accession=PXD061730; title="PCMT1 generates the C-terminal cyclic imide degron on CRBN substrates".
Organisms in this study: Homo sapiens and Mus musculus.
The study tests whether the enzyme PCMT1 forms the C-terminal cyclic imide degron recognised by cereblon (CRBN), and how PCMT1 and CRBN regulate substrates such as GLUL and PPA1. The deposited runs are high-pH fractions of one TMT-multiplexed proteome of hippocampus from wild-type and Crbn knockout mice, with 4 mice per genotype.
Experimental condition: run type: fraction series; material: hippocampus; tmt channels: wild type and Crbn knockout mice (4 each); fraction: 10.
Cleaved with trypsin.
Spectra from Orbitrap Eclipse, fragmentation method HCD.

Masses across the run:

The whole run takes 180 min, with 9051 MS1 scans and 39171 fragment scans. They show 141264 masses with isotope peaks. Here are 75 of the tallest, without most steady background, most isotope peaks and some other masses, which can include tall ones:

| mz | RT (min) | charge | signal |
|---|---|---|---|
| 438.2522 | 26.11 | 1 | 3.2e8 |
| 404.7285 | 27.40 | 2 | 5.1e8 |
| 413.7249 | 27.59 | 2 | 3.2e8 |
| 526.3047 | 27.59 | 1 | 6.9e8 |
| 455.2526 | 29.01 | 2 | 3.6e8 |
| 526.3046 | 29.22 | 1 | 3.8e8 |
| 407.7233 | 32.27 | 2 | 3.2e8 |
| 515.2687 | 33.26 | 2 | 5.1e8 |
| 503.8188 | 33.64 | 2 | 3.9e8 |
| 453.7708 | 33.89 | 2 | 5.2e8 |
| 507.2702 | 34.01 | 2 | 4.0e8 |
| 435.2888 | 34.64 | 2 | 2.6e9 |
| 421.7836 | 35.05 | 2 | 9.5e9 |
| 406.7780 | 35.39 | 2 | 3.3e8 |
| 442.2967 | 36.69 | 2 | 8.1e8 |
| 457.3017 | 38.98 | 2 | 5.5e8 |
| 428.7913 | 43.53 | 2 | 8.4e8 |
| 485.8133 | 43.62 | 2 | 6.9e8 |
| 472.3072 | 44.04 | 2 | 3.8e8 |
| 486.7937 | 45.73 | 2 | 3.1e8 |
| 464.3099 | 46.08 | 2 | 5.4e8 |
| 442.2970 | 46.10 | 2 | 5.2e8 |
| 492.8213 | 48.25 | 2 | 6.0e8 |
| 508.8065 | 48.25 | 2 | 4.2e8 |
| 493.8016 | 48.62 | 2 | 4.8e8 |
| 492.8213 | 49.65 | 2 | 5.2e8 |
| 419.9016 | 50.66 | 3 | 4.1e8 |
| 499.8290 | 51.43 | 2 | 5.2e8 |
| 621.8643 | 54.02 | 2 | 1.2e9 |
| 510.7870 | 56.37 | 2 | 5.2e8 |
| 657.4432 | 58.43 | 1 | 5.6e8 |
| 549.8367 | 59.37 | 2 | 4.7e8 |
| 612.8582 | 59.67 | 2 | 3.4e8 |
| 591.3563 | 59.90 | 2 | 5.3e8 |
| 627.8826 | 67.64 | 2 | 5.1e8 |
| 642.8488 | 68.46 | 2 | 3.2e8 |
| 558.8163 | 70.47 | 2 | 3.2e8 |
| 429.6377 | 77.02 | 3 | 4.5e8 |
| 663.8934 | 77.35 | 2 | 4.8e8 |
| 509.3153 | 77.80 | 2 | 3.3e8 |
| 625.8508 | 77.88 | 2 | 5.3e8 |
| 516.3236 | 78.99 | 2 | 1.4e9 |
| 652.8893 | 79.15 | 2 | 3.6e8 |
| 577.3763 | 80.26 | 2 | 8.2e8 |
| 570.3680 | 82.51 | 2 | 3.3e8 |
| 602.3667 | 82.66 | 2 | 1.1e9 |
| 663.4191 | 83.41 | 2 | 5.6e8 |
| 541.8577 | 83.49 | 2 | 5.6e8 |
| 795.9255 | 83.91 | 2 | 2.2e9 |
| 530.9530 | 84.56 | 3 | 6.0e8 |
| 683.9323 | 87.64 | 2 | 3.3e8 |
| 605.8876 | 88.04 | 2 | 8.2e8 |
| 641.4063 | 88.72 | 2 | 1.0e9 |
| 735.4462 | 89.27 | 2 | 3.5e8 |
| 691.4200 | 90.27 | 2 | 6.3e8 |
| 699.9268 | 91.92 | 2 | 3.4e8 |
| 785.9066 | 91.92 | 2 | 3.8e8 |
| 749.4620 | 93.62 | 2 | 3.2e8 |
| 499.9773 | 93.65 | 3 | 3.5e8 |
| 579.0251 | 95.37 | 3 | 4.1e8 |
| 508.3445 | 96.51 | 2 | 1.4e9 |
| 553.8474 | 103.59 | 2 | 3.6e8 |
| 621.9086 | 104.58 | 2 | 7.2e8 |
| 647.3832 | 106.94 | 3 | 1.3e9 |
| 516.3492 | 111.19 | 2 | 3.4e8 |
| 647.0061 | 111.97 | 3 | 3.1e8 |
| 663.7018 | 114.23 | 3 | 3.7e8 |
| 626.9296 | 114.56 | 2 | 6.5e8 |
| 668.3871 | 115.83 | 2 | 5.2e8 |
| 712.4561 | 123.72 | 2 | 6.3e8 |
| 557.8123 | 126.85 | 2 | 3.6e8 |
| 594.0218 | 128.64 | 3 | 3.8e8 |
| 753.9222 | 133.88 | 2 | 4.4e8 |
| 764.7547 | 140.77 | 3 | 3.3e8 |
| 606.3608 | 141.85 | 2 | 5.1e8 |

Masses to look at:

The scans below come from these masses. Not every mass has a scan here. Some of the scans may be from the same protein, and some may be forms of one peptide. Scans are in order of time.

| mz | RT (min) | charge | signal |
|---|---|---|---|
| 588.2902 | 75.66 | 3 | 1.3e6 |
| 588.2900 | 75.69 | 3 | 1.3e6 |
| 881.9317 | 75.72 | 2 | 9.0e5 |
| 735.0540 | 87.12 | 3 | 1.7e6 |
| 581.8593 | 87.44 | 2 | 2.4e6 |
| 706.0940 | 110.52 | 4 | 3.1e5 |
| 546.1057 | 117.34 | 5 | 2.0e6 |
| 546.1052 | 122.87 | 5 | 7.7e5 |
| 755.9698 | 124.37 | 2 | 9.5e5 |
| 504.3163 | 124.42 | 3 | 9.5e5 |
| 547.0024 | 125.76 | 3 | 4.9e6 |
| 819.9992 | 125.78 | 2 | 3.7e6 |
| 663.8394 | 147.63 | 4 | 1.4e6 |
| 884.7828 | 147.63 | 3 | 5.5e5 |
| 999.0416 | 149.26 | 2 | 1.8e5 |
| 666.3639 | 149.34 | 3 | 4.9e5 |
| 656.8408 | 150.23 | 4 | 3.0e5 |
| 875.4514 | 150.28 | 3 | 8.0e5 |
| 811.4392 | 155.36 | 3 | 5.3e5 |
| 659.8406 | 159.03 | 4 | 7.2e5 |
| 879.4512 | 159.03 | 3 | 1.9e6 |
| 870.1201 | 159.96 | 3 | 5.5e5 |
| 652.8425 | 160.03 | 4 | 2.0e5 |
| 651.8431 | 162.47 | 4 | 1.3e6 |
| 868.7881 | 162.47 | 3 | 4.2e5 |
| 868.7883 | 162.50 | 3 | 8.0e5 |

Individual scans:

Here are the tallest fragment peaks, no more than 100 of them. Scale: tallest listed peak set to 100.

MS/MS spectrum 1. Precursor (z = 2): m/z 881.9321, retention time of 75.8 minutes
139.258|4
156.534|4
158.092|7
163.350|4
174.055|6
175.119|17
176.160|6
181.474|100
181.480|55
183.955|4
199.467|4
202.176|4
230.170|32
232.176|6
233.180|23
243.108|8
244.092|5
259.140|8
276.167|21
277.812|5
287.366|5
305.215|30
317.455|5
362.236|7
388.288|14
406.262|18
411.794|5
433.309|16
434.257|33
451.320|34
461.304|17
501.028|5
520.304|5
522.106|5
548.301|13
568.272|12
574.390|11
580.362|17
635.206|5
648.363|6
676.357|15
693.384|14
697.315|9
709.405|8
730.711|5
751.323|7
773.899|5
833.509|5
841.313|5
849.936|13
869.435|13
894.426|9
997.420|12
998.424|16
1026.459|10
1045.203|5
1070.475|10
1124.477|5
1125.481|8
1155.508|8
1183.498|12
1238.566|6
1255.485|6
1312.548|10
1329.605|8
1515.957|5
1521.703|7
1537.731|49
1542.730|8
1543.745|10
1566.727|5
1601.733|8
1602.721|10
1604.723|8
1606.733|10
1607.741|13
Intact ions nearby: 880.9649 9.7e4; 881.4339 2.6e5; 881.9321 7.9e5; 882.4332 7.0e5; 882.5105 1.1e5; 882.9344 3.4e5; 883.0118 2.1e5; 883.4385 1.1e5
ID: (+304.21)-ENQW(+31.99)C(+57.02)EEK(+304.21), probability 0.90
From: S-phase kinase-associated protein 1 (Skp1, Q9WTX5)
Fragment assignments: 305.215 whole tag, 406.262 a1+, 433.309 y1-H2O+, 434.257 b1+, 451.320 y1+, 520.304 a2+, 548.301 b2+, 580.362 y2+, 648.363 a3+, 676.357 b3+, 709.405 y3+, 869.435 y4+, 894.426 b4+, 1070.475 y5-NH3+, 1155.508 a6+, 1183.498 b6+, 1312.548 b7+, 1329.605 y7+

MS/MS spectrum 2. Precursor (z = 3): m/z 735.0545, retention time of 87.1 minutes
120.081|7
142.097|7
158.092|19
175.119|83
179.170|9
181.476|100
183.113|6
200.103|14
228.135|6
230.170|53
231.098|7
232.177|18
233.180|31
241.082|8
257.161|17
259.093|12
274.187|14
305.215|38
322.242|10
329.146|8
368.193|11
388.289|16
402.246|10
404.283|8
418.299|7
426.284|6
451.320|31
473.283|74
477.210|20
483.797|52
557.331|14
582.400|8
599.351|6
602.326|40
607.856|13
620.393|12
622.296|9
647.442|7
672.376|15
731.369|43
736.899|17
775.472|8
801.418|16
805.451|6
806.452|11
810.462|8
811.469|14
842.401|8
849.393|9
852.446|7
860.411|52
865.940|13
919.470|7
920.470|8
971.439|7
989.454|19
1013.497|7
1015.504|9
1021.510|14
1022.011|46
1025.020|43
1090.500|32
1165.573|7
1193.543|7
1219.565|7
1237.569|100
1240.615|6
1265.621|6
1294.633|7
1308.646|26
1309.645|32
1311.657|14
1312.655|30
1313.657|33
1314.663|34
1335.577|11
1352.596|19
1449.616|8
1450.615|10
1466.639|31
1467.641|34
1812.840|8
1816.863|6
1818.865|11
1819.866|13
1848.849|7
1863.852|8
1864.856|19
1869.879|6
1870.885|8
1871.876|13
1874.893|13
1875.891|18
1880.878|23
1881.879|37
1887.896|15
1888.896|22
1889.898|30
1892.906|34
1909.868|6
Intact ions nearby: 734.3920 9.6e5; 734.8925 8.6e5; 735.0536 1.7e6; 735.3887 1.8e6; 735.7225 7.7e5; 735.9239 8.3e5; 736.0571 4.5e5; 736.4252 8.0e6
ID: (+304.21)-K(+304.21)NDFTEEEEAQVR, probability 0.99
From: S-phase kinase-associated protein 1 (Skp1, Q9WTX5)
Fragment assignments: 120.081 immonium F, 158.092 y1-NH3+, 175.119 y1+, 257.161 y2-NH3+, 274.187 y2+, 305.215 whole tag, 329.146 internal EAQ, 402.246 y3+, 426.284 b2++, 473.283 y4+, 483.797 b3++, 557.331 b4++, 602.326 y5+, 607.856 b5++, 672.376 b6++, 731.369 y6+, 736.899 b7++, 801.418 b8++, 842.401 y7-H2O+, 860.411 y7+, 865.940 b9++, 971.439 y8-H2O+, 989.454 y8+, 1090.500 y9+, 1219.565 y10-H2O+, 1237.569 y10+, 1335.577 y11-NH3+, 1352.596 y11+, 1449.616 y12-NH3+, 1450.615 y12-NH3+ isotope, 1466.639 y12+, 1467.641 y12+ isotope

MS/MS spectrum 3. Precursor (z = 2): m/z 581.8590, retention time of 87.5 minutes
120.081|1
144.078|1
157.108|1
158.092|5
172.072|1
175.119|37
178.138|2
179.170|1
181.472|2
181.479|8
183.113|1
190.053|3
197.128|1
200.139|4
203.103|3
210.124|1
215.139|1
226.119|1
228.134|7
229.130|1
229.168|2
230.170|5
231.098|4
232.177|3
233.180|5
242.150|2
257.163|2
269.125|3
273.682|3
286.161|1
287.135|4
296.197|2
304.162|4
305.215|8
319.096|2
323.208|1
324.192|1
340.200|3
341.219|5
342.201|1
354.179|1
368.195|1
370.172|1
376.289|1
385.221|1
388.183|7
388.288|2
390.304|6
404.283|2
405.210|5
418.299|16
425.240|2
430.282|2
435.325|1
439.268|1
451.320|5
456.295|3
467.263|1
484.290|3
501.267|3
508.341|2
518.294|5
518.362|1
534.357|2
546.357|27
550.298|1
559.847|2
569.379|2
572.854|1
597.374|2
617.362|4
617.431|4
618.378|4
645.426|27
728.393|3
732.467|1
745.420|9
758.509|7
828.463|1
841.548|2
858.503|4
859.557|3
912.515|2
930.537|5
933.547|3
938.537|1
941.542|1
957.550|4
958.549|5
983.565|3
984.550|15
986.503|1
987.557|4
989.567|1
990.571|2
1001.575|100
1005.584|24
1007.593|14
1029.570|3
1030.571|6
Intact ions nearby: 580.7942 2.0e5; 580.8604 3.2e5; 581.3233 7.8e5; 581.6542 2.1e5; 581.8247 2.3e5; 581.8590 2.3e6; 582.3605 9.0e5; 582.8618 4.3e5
ID: (+304.21)-IQVITER, probability 0.99
From: Spectrin alpha chain, erythrocytic 1 (Spta1, P08032)
Fragment assignments: 157.108 y1-H2O+, 158.092 y1-NH3+, 175.119 y1+, 287.135 y2-NH3+, 304.162 y2+, 305.215 whole tag, 341.219 internal QVI, 388.183 y3-NH3+, 390.304 a1+, 405.210 y3+, 418.299 b1+, 501.267 y4-NH3+, 518.294 y4+, 518.362 a2+, 546.357 b2+, 572.854 prec-H2O++, 617.362 y5+, 617.431 a3+, 645.426 b3+, 728.393 y6-NH3+, 745.420 y6+, 758.509 b4+, 841.548 b5-H2O+, 859.557 b5+

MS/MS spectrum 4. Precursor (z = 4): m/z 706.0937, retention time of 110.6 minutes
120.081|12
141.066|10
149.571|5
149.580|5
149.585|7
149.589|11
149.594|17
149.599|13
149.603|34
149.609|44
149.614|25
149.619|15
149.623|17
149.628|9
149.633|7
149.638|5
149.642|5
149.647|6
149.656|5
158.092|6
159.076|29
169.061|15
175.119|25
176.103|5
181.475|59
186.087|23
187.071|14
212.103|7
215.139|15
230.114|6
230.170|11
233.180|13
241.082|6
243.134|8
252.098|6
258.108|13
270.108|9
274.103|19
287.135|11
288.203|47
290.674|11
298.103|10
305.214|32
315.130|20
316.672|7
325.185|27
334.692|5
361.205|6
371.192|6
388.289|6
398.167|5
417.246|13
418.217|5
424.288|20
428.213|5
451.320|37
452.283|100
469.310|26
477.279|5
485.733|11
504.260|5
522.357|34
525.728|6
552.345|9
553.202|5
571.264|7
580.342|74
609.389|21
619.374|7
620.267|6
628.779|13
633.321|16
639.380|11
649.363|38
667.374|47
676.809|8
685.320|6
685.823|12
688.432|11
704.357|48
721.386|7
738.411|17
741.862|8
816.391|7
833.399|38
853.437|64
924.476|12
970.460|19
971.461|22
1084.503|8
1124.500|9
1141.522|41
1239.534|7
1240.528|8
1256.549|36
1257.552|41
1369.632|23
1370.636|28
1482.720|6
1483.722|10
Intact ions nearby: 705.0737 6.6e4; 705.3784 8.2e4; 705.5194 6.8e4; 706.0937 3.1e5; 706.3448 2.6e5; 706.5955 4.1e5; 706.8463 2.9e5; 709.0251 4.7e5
ID: (+304.21)-FQSADATGQELLDGNHEASEEIR, probability 0.99
From: Spectrin alpha chain, erythrocytic 1 (Spta1, P08032)
Fragment assignments: 120.081 immonium F, 141.066 internal SA-H2O, 158.092 y1-NH3+, 159.076 internal SA, 175.119 y1+, 186.087 internal GQ, 187.071 internal AD, 212.103 internal ATG-H2O, 215.139 internal EL-CO, 230.114 internal ATG, 243.134 internal EL, 258.108 internal QE, 274.103 internal SAD, 287.135 internal QSA, 288.203 y2+, 305.214 whole tag, 315.130 internal GQE, 371.192 internal QEL, 417.246 y3+, 424.288 a1+, 428.213 internal GQEL, 452.283 b1+, 485.733 y8++, 552.345 a2+, 571.264 y10++, 580.342 b2+, 620.267 y11-NH3++, 628.779 y11++, 633.321 y5+, 639.380 a3+, 649.363 b3-H2O+, 667.374 b3+, 676.809 y12-NH3++, 685.320 y12++, 704.357 y6+, 721.386 b4-NH3+, 738.411 b4+, 741.862 y13++, 833.399 y7+, 853.437 b5+, 924.476 b6+, 970.460 y8+, 971.461 y8+ isotope, 1084.503 y9+, 1124.500 y10-NH3+, 1141.522 y10+, 1239.534 y11-NH3+, 1240.528 y11-NH3+ isotope, 1256.549 y11+, 1257.552 y11+ isotope, 1369.632 y12+, 1370.636 y12+ isotope, 1482.720 y13+, 1483.722 y13+ isotope

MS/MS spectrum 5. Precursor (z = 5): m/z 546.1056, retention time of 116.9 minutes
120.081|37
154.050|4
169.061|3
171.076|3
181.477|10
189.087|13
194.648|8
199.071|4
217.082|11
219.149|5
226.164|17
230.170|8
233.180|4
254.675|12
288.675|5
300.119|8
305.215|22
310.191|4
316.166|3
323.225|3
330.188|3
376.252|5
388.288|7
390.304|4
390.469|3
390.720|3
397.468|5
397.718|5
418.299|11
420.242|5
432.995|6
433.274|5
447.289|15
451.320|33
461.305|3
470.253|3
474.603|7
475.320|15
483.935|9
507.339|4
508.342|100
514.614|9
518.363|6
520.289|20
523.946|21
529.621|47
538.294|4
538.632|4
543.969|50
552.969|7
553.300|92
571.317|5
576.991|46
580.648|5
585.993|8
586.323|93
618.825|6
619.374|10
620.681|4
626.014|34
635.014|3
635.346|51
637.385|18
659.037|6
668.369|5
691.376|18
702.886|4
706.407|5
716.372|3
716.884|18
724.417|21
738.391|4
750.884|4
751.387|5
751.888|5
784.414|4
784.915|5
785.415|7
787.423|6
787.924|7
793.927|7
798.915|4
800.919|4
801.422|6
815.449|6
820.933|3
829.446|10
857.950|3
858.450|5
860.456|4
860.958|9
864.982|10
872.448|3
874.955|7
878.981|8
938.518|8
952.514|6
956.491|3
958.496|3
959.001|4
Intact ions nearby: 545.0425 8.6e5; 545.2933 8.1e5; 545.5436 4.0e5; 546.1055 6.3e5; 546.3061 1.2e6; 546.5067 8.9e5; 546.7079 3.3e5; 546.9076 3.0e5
ID: (+304.21)-DRPHEGTRPVHAVFVSEGK(+304.21), probability 0.99
From: Coronin-1A (Coro1a, O89053)
Fragment assignments: 120.081 immonium F, 189.087 internal SE-CO, 199.071 internal SE-H2O, 217.082 internal SE, 226.164 y1++, 254.675 y2++, 288.675 b2++, 305.215 whole tag, 310.191 y3-H2O++, 420.242 b1+, 451.320 y1+, 470.253 b5++, 483.935 b10+++, 508.342 y2+, 529.621 b11+++, 553.300 b12+++, 586.323 b13+++, 618.825 b8-NH3++, 619.374 y3-H2O+, 635.346 b14+++, 637.385 y3+, 668.369 b15+++, 706.407 y4-H2O+, 716.884 b10-NH3++, 724.417 y4+, 785.415 b11-NH3++, 793.927 b11++, 820.933 b12-NH3++, 829.446 b12++, 878.981 b13++, 952.514 b14++

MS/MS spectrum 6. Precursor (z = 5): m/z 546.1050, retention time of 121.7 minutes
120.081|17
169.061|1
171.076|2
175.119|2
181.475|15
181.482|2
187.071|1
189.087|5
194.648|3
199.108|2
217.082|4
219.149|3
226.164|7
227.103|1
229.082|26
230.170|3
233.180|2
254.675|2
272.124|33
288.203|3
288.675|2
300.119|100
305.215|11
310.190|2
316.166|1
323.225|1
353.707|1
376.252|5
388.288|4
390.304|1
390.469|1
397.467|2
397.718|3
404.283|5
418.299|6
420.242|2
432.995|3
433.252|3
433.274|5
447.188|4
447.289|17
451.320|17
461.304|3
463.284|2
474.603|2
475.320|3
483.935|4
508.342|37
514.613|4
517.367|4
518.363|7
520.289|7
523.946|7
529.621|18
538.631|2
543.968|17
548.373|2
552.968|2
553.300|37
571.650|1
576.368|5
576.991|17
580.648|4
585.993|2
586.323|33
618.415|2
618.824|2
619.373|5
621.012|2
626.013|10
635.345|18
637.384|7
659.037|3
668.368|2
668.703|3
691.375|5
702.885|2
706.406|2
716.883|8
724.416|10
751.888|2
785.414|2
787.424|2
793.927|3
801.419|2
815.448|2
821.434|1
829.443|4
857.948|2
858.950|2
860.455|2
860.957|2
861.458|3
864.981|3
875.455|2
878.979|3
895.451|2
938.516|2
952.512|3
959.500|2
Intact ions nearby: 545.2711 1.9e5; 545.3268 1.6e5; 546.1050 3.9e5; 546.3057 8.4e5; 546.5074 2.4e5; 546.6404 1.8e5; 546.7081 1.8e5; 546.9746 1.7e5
Same precursor as scan 5, but 5 min later. The peaks in common include that scan's b14+++, b15+++, y1+, y1++, y2+, y2++, y3+ and y4+.
ID: (+304.21)-DRPHEGTRPVHAVFVSEGK(+304.21), probability 0.99
From: Coronin-1A (Coro1a, O89053)
Fragment assignments: 120.081 immonium F, 226.164 y1++, 254.675 y2++, 288.675 b2++, 305.215 whole tag, 310.190 y3-H2O++, 353.707 y4-H2O++, 420.242 b1+, 451.320 y1+, 483.935 b10+++, 508.342 y2+, 529.621 b11+++, 553.300 b12+++, 586.323 b13+++, 618.824 b8-NH3++, 619.373 y3-H2O+, 635.345 b14+++, 637.384 y3+, 668.368 b15+++, 668.703 b15+++ isotope, 706.406 y4-H2O+, 716.883 b10-NH3++, 724.416 y4+, 785.414 b11-NH3++, 793.927 b11++, 829.443 b12++, 878.979 b13++, 952.512 b14++

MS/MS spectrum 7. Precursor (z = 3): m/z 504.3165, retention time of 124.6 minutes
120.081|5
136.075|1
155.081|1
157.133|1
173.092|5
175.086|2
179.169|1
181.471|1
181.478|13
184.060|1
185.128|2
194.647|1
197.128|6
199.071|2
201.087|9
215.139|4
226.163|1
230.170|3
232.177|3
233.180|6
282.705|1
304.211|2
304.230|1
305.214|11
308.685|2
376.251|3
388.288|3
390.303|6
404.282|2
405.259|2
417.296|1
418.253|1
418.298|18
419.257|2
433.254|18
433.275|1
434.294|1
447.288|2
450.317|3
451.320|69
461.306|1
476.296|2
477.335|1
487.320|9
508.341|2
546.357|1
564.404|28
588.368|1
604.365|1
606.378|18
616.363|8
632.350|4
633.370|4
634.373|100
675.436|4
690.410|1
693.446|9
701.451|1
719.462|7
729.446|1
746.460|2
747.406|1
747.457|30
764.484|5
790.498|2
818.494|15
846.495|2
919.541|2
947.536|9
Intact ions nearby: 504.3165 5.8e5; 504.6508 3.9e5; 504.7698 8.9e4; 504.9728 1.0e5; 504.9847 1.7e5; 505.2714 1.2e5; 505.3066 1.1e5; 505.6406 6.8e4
ID: (+304.21)-LSEIAELK(+304.21), probability 0.99
From: Spectrin alpha chain, erythrocytic 1 (Spta1, P08032)
Fragment assignments: 157.133 internal IA-CO, 173.092 internal AE-CO, 185.128 internal IA, 201.087 internal AE, 226.163 y1++, 282.705 y2++, 305.214 whole tag, 390.303 a1+, 418.298 b1+, 434.294 y1-NH3+, 451.320 y1+, 477.335 a2+, 487.320 b2-H2O+, 564.404 y2+, 606.378 a3+, 616.363 b3-H2O+, 634.373 b3+, 675.436 y3-H2O+, 693.446 y3+, 719.462 a4+, 729.446 b4-H2O+, 747.457 b4+, 764.484 y4+, 790.498 a5+, 818.494 b5+, 919.541 a6+, 947.536 b6+

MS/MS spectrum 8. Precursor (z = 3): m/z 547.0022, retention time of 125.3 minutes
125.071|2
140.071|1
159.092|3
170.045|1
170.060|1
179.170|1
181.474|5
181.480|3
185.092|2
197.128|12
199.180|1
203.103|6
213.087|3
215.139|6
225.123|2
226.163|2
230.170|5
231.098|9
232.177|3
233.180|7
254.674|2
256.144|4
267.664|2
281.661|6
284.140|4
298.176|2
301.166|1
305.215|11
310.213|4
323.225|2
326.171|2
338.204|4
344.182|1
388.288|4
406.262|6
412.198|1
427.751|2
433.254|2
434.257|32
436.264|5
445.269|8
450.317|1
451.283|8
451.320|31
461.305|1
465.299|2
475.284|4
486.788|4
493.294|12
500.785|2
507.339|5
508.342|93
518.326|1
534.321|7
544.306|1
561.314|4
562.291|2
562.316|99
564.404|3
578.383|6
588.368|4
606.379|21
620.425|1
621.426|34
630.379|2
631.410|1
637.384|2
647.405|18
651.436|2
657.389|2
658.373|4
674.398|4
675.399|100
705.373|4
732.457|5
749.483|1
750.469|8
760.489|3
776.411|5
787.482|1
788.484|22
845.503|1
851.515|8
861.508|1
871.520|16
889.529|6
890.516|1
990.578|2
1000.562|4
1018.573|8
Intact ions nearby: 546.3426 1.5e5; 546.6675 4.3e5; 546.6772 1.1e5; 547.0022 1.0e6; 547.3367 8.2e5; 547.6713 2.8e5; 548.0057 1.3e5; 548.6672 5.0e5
ID: (+304.21)-EQLLTELGK(+304.21), probability 0.99
From: Spectrin alpha chain, erythrocytic 1 (Spta1, P08032)
Fragment assignments: 197.128 internal LT-H2O, 203.103 internal TE-CO, 213.087 internal TE-H2O, 215.139 internal LT, 226.163 y1++, 231.098 internal TE, 254.674 y2++, 305.215 whole tag, 326.171 internal LTE-H2O, 344.182 internal LTE, 406.262 a1+, 434.257 b1+, 451.320 y1+, 508.342 y2+, 534.321 a2+, 544.306 b2-H2O+, 562.316 b2+, 621.426 y3+, 647.405 a3+, 657.389 b3-H2O+, 658.373 b3-NH3+, 675.399 b3+, 732.457 y4-H2O+, 750.469 y4+, 760.489 a4+, 788.484 b4+, 851.515 y5+, 871.520 b5-H2O+, 889.529 b5+, 990.578 a6+, 1000.562 b6-H2O+, 1018.573 b6+

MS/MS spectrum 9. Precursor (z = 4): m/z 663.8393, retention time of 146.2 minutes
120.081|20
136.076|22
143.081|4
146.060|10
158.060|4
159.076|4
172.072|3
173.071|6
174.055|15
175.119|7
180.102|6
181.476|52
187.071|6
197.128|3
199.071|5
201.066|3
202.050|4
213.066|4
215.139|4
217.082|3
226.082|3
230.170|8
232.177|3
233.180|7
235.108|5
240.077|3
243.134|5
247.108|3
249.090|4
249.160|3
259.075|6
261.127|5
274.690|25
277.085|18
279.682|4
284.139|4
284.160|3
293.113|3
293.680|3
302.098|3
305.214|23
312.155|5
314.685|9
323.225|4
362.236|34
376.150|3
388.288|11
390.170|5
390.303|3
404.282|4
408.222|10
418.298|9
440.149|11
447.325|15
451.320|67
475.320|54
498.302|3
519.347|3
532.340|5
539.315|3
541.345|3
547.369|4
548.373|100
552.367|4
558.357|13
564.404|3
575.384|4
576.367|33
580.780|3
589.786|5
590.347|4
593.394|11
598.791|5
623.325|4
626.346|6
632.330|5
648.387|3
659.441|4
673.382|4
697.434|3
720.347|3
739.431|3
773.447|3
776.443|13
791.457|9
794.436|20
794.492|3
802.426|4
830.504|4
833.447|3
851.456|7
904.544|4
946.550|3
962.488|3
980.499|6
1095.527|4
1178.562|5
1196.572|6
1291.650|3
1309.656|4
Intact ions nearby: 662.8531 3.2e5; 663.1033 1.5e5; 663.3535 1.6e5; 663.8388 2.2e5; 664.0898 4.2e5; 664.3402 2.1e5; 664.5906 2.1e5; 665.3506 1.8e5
ID: (+304.21)-GITW(+31.99)GEDTLM(+15.99)EYLENPK(+304.21), probability 0.90
From: Cytochrome c, somatic (Cycs, P62897)
Fragment assignments: 136.076 immonium Y, 159.076 internal GE-CO, 187.071 internal GE, 197.128 internal IT-H2O, 199.071 internal DT-H2O, 215.139 internal IT, 217.082 internal DT, 243.134 internal LE, 249.090 internal M(+15.99)E-CO, 259.075 internal M(+15.99)E-H2O, 261.127 internal LM(+15.99), 274.690 y2++, 277.085 internal M(+15.99)E, 293.113 internal EY, 302.098 internal GED, 305.214 whole tag, 362.236 b1+, 390.170 internal LM(+15.99)E, 440.149 internal M(+15.99)EY, 447.325 a2+, 451.320 y1+, 475.320 b2+, 548.373 y2+, 558.357 b3-H2O+, 576.367 b3+, 773.447 y4-H2O+, 791.457 y4+, 794.436 b4+, 833.447 b5-H2O+, 851.456 b5+, 904.544 y5+, 962.488 b6-H2O+, 980.499 b6+, 1095.527 b7+, 1178.562 b8-H2O+, 1196.572 b8+, 1291.650 b9-H2O+, 1309.656 b9+

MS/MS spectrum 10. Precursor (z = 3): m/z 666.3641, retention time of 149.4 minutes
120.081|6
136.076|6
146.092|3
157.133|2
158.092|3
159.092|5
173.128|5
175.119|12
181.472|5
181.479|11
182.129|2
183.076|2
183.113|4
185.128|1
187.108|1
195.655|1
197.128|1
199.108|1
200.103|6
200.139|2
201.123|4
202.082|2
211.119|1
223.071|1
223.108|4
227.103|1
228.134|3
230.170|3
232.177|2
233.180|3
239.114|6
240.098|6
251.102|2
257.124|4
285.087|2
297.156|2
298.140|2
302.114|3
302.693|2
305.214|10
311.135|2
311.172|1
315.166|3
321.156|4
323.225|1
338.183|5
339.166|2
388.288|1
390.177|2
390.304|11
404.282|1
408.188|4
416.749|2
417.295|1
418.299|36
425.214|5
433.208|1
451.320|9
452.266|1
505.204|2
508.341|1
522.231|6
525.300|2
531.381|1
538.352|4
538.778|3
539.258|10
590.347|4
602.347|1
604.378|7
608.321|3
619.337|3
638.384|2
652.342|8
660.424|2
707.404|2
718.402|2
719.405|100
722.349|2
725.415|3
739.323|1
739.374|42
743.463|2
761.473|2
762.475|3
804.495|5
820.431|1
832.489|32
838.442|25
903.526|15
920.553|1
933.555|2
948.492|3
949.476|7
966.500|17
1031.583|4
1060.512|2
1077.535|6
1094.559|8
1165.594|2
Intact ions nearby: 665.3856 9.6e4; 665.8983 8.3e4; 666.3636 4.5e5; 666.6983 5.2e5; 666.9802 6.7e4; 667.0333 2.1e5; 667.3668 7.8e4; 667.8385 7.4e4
ID: (+304.21)-IWDLAQQVSLNSYR, probability 0.99
From: Methylosome protein WDR77 (Wdr77, Q99J09)
Fragment assignments: 136.076 immonium Y, 157.133 internal LA-CO, 158.092 y1-NH3+, 159.092 immonium W, 173.128 internal SL-CO, 175.119 y1+, 183.113 internal SL-H2O, 185.128 internal LA, 187.108 internal VS, 200.103 internal AQ, 200.139 internal QV-CO, 201.123 internal SL, 202.082 internal NS, 223.108 internal SY-CO, 228.134 internal QV, 251.102 internal SY, 257.124 internal QQ, 297.156 internal QVS-H2O, 302.114 internal WD, 305.214 whole tag, 315.166 internal QVS, 321.156 y2-NH3+, 338.183 y2+, 390.304 a1+, 408.188 y3-NH3+, 418.299 b1+, 425.214 y3+, 522.231 y4-NH3+, 538.778 y9-H2O++, 539.258 y4+, 604.378 b2+, 652.342 y5+, 719.405 b3+, 722.349 y6-NH3+, 739.374 y6+, 804.495 a4+, 820.431 y7-H2O+, 832.489 b4+, 838.442 y7+, 903.526 b5+, 948.492 y8-H2O+, 949.476 y8-NH3+, 966.500 y8+, 1031.583 b6+, 1077.535 y9-NH3+, 1094.559 y9+, 1165.594 y10+

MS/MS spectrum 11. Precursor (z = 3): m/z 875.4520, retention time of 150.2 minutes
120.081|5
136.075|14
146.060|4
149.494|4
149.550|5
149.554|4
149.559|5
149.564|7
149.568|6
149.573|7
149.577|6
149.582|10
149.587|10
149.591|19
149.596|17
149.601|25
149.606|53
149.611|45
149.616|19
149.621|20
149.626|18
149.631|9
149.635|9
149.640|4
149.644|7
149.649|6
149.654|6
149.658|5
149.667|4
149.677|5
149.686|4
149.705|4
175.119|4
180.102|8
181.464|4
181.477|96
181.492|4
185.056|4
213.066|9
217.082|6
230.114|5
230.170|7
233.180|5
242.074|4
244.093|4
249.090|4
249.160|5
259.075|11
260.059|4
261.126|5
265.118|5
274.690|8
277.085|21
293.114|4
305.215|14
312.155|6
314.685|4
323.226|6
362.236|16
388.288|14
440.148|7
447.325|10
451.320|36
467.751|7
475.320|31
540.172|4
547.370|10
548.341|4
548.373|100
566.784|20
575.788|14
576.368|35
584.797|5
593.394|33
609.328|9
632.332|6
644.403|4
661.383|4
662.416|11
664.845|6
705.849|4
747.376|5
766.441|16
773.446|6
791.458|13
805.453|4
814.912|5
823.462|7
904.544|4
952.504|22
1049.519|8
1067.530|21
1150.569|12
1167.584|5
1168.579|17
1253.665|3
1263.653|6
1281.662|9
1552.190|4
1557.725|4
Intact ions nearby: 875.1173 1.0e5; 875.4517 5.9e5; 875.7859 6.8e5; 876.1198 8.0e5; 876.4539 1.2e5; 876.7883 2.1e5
Relative to scan 9, this peptide measures about 27.99 Da lighter. Shared peaks include that scan's b1+, b2+, b3+, y1+, y2+, y2++, y4+ and y5+. Shifted by that mass: that scan's b4+ to 766.441, b5+ to 823.462, b6+ to 952.504, b7+ to 1067.530, b8+ to 1168.579.
ID: (+304.21)-GITW(+3.99)GEDTLM(+15.99)EYLENPK(+304.21), probability 0.90
From: Cytochrome c, somatic (Cycs, P62897)
Fragment assignments: 136.075 immonium Y, 274.690 y2++, 305.215 whole tag, 362.236 b1+, 440.148 internal M(+15.99)EY, 447.325 a2+, 451.320 y1+, 475.320 b2+, 548.373 y2+, 576.368 b3+, 644.403 y3-H2O+, 662.416 y3+, 766.441 b4+, 773.446 y4-H2O+, 791.458 y4+, 805.453 b5-H2O+, 823.462 b5+, 904.544 y5+, 952.504 b6+, 1049.519 b7-H2O+, 1067.530 b7+, 1150.569 b8-H2O+, 1168.579 b8+, 1253.665 a9+, 1263.653 b9-H2O+, 1281.662 b9+

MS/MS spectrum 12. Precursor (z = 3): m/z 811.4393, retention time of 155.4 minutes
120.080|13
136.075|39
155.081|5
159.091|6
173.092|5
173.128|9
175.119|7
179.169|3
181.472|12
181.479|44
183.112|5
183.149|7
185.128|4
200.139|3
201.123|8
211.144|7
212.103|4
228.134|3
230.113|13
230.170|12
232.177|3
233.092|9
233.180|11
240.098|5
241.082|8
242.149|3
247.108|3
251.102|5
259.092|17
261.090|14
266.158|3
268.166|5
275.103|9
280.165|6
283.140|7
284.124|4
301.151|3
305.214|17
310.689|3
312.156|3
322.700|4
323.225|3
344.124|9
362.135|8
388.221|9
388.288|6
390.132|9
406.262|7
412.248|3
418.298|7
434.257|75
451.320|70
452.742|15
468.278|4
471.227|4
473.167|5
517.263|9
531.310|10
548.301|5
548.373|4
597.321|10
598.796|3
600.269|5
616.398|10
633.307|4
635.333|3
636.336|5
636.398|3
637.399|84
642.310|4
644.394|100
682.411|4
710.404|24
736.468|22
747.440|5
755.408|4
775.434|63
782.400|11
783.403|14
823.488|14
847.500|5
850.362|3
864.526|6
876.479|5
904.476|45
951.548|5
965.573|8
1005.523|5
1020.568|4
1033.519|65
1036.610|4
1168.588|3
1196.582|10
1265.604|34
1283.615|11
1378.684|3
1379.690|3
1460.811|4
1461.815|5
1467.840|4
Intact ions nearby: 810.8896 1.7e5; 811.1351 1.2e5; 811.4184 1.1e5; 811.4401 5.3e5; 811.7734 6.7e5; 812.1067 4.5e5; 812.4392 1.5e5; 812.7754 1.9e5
ID: (+304.21)-EPLMEEYSIATQVWK(+304.21), probability 0.99
From: AMP deaminase 2 (Ampd2, Q9DBT5)
Fragment assignments: 136.075 immonium Y, 155.081 internal AT-H2O, 159.091 immonium W, 173.092 internal AT, 173.128 internal SI-CO, 183.112 internal SI-H2O, 183.149 internal PL-CO, 185.128 internal IA, 200.139 internal QV-CO, 201.123 internal SI, 211.144 internal PL, 212.103 internal TQ-H2O, 228.134 internal QV, 230.113 internal TQ, 233.092 internal YS-H2O, 241.082 internal EE-H2O, 251.102 internal YS, 259.092 internal EE, 261.090 internal ME, 283.140 internal ATQ-H2O, 301.151 internal ATQ, 305.214 whole tag, 310.689 y2-NH3++, 390.132 internal MEE, 406.262 a1+, 434.257 b1+, 451.320 y1+, 471.227 internal PLME, 531.310 b2+, 600.269 internal PLMEE, 616.398 a3+, 637.399 y2+, 644.394 b3+, 736.468 y3+, 747.440 a4+, 775.434 b4+, 847.500 y4-NH3+, 864.526 y4+, 876.479 a5+, 904.476 b5+, 965.573 y5+, 1005.523 a6+, 1033.519 b6+, 1036.610 y6+, 1168.588 a7+, 1196.582 b7+, 1265.604 b8-H2O+, 1283.615 b8+, 1378.684 b9-H2O+, 1379.690 b9-H2O+ isotope

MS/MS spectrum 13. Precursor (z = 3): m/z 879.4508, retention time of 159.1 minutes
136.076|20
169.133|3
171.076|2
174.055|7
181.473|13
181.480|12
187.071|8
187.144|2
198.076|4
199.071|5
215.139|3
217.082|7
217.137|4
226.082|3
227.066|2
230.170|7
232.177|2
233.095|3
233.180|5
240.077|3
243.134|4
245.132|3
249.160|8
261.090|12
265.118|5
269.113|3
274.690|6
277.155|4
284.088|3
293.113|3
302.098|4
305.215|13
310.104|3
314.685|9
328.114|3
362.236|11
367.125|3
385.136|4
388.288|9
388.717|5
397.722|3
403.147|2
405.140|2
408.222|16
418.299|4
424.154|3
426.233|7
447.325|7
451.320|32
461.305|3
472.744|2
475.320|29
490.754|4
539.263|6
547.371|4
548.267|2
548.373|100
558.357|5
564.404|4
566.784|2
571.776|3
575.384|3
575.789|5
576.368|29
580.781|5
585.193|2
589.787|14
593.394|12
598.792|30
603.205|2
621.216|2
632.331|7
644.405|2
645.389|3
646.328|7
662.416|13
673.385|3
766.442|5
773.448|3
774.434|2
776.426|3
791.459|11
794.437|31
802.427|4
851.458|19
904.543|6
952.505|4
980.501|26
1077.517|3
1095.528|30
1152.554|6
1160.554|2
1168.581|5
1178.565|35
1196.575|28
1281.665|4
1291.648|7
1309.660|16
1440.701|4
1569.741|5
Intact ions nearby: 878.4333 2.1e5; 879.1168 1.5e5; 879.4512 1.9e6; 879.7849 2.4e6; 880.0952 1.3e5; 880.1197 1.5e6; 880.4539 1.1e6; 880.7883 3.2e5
Against scan 9, this peptide measures about 16.00 Da lighter. Shared peaks include that scan's b7+, b8+, b9+, y1+, y2+, y2++, y4+ and y5+.
ID: (+304.21)-GITW(+31.99)GEDTLMEYLENPK(+304.21), probability 0.90
From: Cytochrome c, somatic (Cycs, P62897)
Fragment assignments: 136.076 immonium Y, 187.071 internal GE, 187.144 internal IT-CO, 199.071 internal DT-H2O, 215.139 internal IT, 217.082 internal DT, 217.137 internal LM-CO, 233.095 internal ME-CO, 243.134 internal LE, 245.132 internal LM, 249.160 internal YL-CO, 261.090 internal ME, 265.118 internal EY-CO, 274.690 y2++, 277.155 internal YL, 284.088 internal GED-H2O, 293.113 internal EY, 302.098 internal GED, 305.215 whole tag, 362.236 b1+, 403.147 internal GEDT, 405.140 internal W(+31.99)GE, 424.154 internal MEY, 447.325 a2+, 451.320 y1+, 475.320 b2+, 548.373 y2+, 558.357 b3-H2O+, 576.368 b3+, 644.405 y3-H2O+, 645.389 y3-NH3+, 662.416 y3+, 766.442 a4+, 773.448 y4-H2O+, 774.434 y4-NH3+, 776.426 b4-H2O+, 791.459 y4+, 794.437 b4+, 851.458 b5+, 904.543 y5+, 952.505 a6+, 980.501 b6+, 1077.517 b7-H2O+, 1095.528 b7+, 1168.581 a8+, 1178.565 b8-H2O+, 1196.575 b8+, 1281.665 a9+, 1291.648 b9-H2O+, 1309.660 b9+, 1440.701 b10+, 1569.741 b11+

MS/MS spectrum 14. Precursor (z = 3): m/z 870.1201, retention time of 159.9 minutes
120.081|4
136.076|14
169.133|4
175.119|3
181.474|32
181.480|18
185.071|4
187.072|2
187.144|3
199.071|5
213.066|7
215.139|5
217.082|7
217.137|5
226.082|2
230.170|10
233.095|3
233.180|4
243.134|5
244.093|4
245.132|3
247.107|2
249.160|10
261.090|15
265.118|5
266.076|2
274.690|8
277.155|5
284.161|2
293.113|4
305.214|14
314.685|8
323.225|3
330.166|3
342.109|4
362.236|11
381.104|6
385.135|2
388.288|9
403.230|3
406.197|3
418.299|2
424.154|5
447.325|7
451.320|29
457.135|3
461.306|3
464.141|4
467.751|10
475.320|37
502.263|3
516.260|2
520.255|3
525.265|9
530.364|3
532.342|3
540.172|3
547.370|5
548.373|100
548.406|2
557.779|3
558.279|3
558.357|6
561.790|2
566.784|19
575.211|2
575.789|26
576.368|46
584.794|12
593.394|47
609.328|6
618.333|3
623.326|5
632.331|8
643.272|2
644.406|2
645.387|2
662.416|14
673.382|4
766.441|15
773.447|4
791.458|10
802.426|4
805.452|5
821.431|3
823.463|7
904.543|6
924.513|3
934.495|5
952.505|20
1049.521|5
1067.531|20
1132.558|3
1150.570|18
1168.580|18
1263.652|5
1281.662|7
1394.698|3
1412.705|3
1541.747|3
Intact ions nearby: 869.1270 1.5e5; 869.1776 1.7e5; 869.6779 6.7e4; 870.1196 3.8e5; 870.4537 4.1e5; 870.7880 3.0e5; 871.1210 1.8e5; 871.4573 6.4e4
Relative to scan 11, this peptide measures about 16.00 Da lighter. Recurring here: scan 11's b8+, b9+, y1+, y2+, y2++, y3+, y4+ and y5+.
ID: (+304.21)-GITW(+3.99)GEDTLMEYLENPK(+304.21), probability 0.90
From: Cytochrome c, somatic (Cycs, P62897)
Fragment assignments: 136.076 immonium Y, 187.072 internal GE, 187.144 internal IT-CO, 199.071 internal DT-H2O, 215.139 internal IT, 217.082 internal DT, 217.137 internal LM-CO, 226.082 internal EN-H2O, 233.095 internal ME-CO, 243.134 internal LE, 244.093 internal EN, 245.132 internal LM, 249.160 internal YL-CO, 261.090 internal ME, 265.118 internal EY-CO, 274.690 y2++, 277.155 internal YL, 293.113 internal EY, 305.214 whole tag, 330.166 internal DTL, 362.236 b1+, 406.197 internal EYL, 424.154 internal MEY, 447.325 a2+, 451.320 y1+, 475.320 b2+, 530.364 y2-H2O+, 548.373 y2+, 558.357 b3-H2O+, 576.368 b3+, 644.406 y3-H2O+, 645.387 y3-NH3+, 662.416 y3+, 766.441 b4+, 773.447 y4-H2O+, 791.458 y4+, 805.452 b5-H2O+, 823.463 b5+, 904.543 y5+, 924.513 a6+, 934.495 b6-H2O+, 952.505 b6+, 1049.521 b7-H2O+, 1067.531 b7+, 1150.570 b8-H2O+, 1168.580 b8+, 1263.652 b9-H2O+, 1281.662 b9+, 1394.698 b10-H2O+, 1412.705 b10+, 1541.747 b11+

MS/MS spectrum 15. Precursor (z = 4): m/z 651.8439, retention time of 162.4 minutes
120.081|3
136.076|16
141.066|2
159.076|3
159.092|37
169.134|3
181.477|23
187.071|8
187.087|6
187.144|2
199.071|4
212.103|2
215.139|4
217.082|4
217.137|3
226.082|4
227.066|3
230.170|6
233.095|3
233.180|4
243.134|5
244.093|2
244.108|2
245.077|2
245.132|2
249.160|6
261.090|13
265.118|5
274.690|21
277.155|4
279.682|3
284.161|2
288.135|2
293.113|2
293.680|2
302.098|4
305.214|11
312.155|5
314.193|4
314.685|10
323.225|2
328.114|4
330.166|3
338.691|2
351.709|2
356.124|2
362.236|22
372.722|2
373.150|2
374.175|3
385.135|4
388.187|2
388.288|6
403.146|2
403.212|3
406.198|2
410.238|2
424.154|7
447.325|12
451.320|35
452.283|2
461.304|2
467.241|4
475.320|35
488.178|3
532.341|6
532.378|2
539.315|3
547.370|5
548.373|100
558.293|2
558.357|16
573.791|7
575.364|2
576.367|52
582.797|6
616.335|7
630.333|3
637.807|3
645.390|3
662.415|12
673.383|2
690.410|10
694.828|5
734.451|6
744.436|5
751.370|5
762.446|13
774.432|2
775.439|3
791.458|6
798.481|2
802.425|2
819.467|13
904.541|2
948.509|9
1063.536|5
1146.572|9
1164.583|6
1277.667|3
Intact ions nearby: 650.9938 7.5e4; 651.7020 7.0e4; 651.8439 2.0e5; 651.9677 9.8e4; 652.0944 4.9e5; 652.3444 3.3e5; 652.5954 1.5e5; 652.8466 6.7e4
Compared with scan 14, the neutral mass is about 3.99 Da lighter. Recurring here: that scan's b2+, b3+, y1+, y2+, y2++, y3+, y4+ and y5+. Shifted by that mass: scan 14's b4+ to 762.446, b5+ to 819.467, b6+ to 948.509, b7+ to 1063.536, b8+ to 1164.583.
ID: (+304.21)-GITWGEDTLMEYLENPK(+304.21), probability 0.99
From: Cytochrome c, somatic (Cycs, P62897)
Fragment assignments: 136.076 immonium Y, 159.076 internal GE-CO, 159.092 immonium W, 187.071 internal GE, 187.144 internal IT-CO, 199.071 internal DT-H2O, 212.103 internal NP, 215.139 internal IT, 217.082 internal DT, 217.137 internal LM-CO, 226.082 internal EN-H2O, 227.066 internal ED-H2O, 233.095 internal ME-CO, 243.134 internal LE, 244.093 internal EN, 244.108 internal WG, 245.077 internal ED, 245.132 internal LM, 249.160 internal YL-CO, 261.090 internal ME, 265.118 internal EY-CO, 274.690 y2++, 277.155 internal YL, 288.135 internal TW, 293.113 internal EY, 302.098 internal GED, 305.214 whole tag, 312.155 internal DTL-H2O, 330.166 internal DTL, 362.236 b1+, 373.150 internal WGE, 374.175 internal LME, 388.187 internal EYL-H2O, 403.146 internal GEDT, 406.198 internal EYL, 424.154 internal MEY, 447.325 a2+, 451.320 y1+, 475.320 b2+, 488.178 internal WGED, 548.373 y2+, 558.357 b3-H2O+, 576.367 b3+, 645.390 y3-NH3+, 662.415 y3+, 734.451 a4+, 744.436 b4-H2O+, 762.446 b4+, 774.432 y4-NH3+, 791.458 y4+, 819.467 b5+, 904.541 y5+, 948.509 b6+, 1063.536 b7+, 1146.572 b8-H2O+, 1164.583 b8+, 1277.667 b9+

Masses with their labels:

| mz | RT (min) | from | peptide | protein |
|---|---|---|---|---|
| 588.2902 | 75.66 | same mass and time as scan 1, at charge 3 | (+304.21)-ENQW(+31.99)C(+57.02)EEK(+304.21) | Skp1 |
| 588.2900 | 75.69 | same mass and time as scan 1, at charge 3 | (+304.21)-ENQW(+31.99)C(+57.02)EEK(+304.21) | Skp1 |
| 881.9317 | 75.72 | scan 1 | (+304.21)-ENQW(+31.99)C(+57.02)EEK(+304.21) | Skp1 |
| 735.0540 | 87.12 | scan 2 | (+304.21)-K(+304.21)NDFTEEEEAQVR | Skp1 |
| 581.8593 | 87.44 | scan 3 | (+304.21)-IQVITER | Spta1 |
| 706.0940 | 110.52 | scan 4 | (+304.21)-FQSADATGQELLDGNHEASEEIR | Spta1 |
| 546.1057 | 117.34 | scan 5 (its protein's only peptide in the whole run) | (+304.21)-DRPHEGTRPVHAVFVSEGK(+304.21) | Coro1a (rests on one peptide) |
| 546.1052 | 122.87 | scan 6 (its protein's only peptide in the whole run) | (+304.21)-DRPHEGTRPVHAVFVSEGK(+304.21) | Coro1a (rests on one peptide) |
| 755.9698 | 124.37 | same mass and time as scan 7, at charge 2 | (+304.21)-LSEIAELK(+304.21) | Spta1 |
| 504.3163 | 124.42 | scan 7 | (+304.21)-LSEIAELK(+304.21) | Spta1 |
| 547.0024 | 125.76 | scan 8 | (+304.21)-EQLLTELGK(+304.21) | Spta1 |
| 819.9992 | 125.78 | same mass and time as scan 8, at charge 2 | (+304.21)-EQLLTELGK(+304.21) | Spta1 |
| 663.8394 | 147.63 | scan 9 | (+304.21)-GITW(+31.99)GEDTLM(+15.99)EYLENPK(+304.21) | Cycs |
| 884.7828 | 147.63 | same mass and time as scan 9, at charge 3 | (+304.21)-GITW(+31.99)GEDTLM(+15.99)EYLENPK(+304.21) | Cycs |
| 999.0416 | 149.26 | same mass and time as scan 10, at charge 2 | (+304.21)-IWDLAQQVSLNSYR | Wdr77 |
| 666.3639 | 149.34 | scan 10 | (+304.21)-IWDLAQQVSLNSYR | Wdr77 |
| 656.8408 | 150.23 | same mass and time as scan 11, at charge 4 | (+304.21)-GITW(+3.99)GEDTLM(+15.99)EYLENPK(+304.21) | Cycs |
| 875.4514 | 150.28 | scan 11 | (+304.21)-GITW(+3.99)GEDTLM(+15.99)EYLENPK(+304.21) | Cycs |
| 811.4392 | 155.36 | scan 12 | (+304.21)-EPLMEEYSIATQVWK(+304.21) | Ampd2 |
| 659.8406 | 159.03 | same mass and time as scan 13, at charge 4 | (+304.21)-GITW(+31.99)GEDTLMEYLENPK(+304.21) | Cycs |
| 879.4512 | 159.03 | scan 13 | (+304.21)-GITW(+31.99)GEDTLMEYLENPK(+304.21) | Cycs |
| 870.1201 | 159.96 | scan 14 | (+304.21)-GITW(+3.99)GEDTLMEYLENPK(+304.21) | Cycs |
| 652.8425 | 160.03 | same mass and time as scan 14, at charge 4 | (+304.21)-GITW(+3.99)GEDTLMEYLENPK(+304.21) | Cycs |
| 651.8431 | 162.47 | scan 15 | (+304.21)-GITWGEDTLMEYLENPK(+304.21) | Cycs |
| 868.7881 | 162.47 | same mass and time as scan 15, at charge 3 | (+304.21)-GITWGEDTLMEYLENPK(+304.21) | Cycs |
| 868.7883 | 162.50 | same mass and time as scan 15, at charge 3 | (+304.21)-GITWGEDTLMEYLENPK(+304.21) | Cycs |

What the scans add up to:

- Scans 1 and 2: 2 peptides of S-phase kinase-associated protein 1 (Skp1, Q9WTX5). These scans cover residues 142-154 and 156-163 of its 163 residues.
- Scans 3, 4, 7 and 8: 4 peptides of Spectrin alpha chain, erythrocytic 1 (Spta1, P08032). These scans cover residues 424-446, 847-853, 1485-1493 and 1981-1988 of its 2415 residues.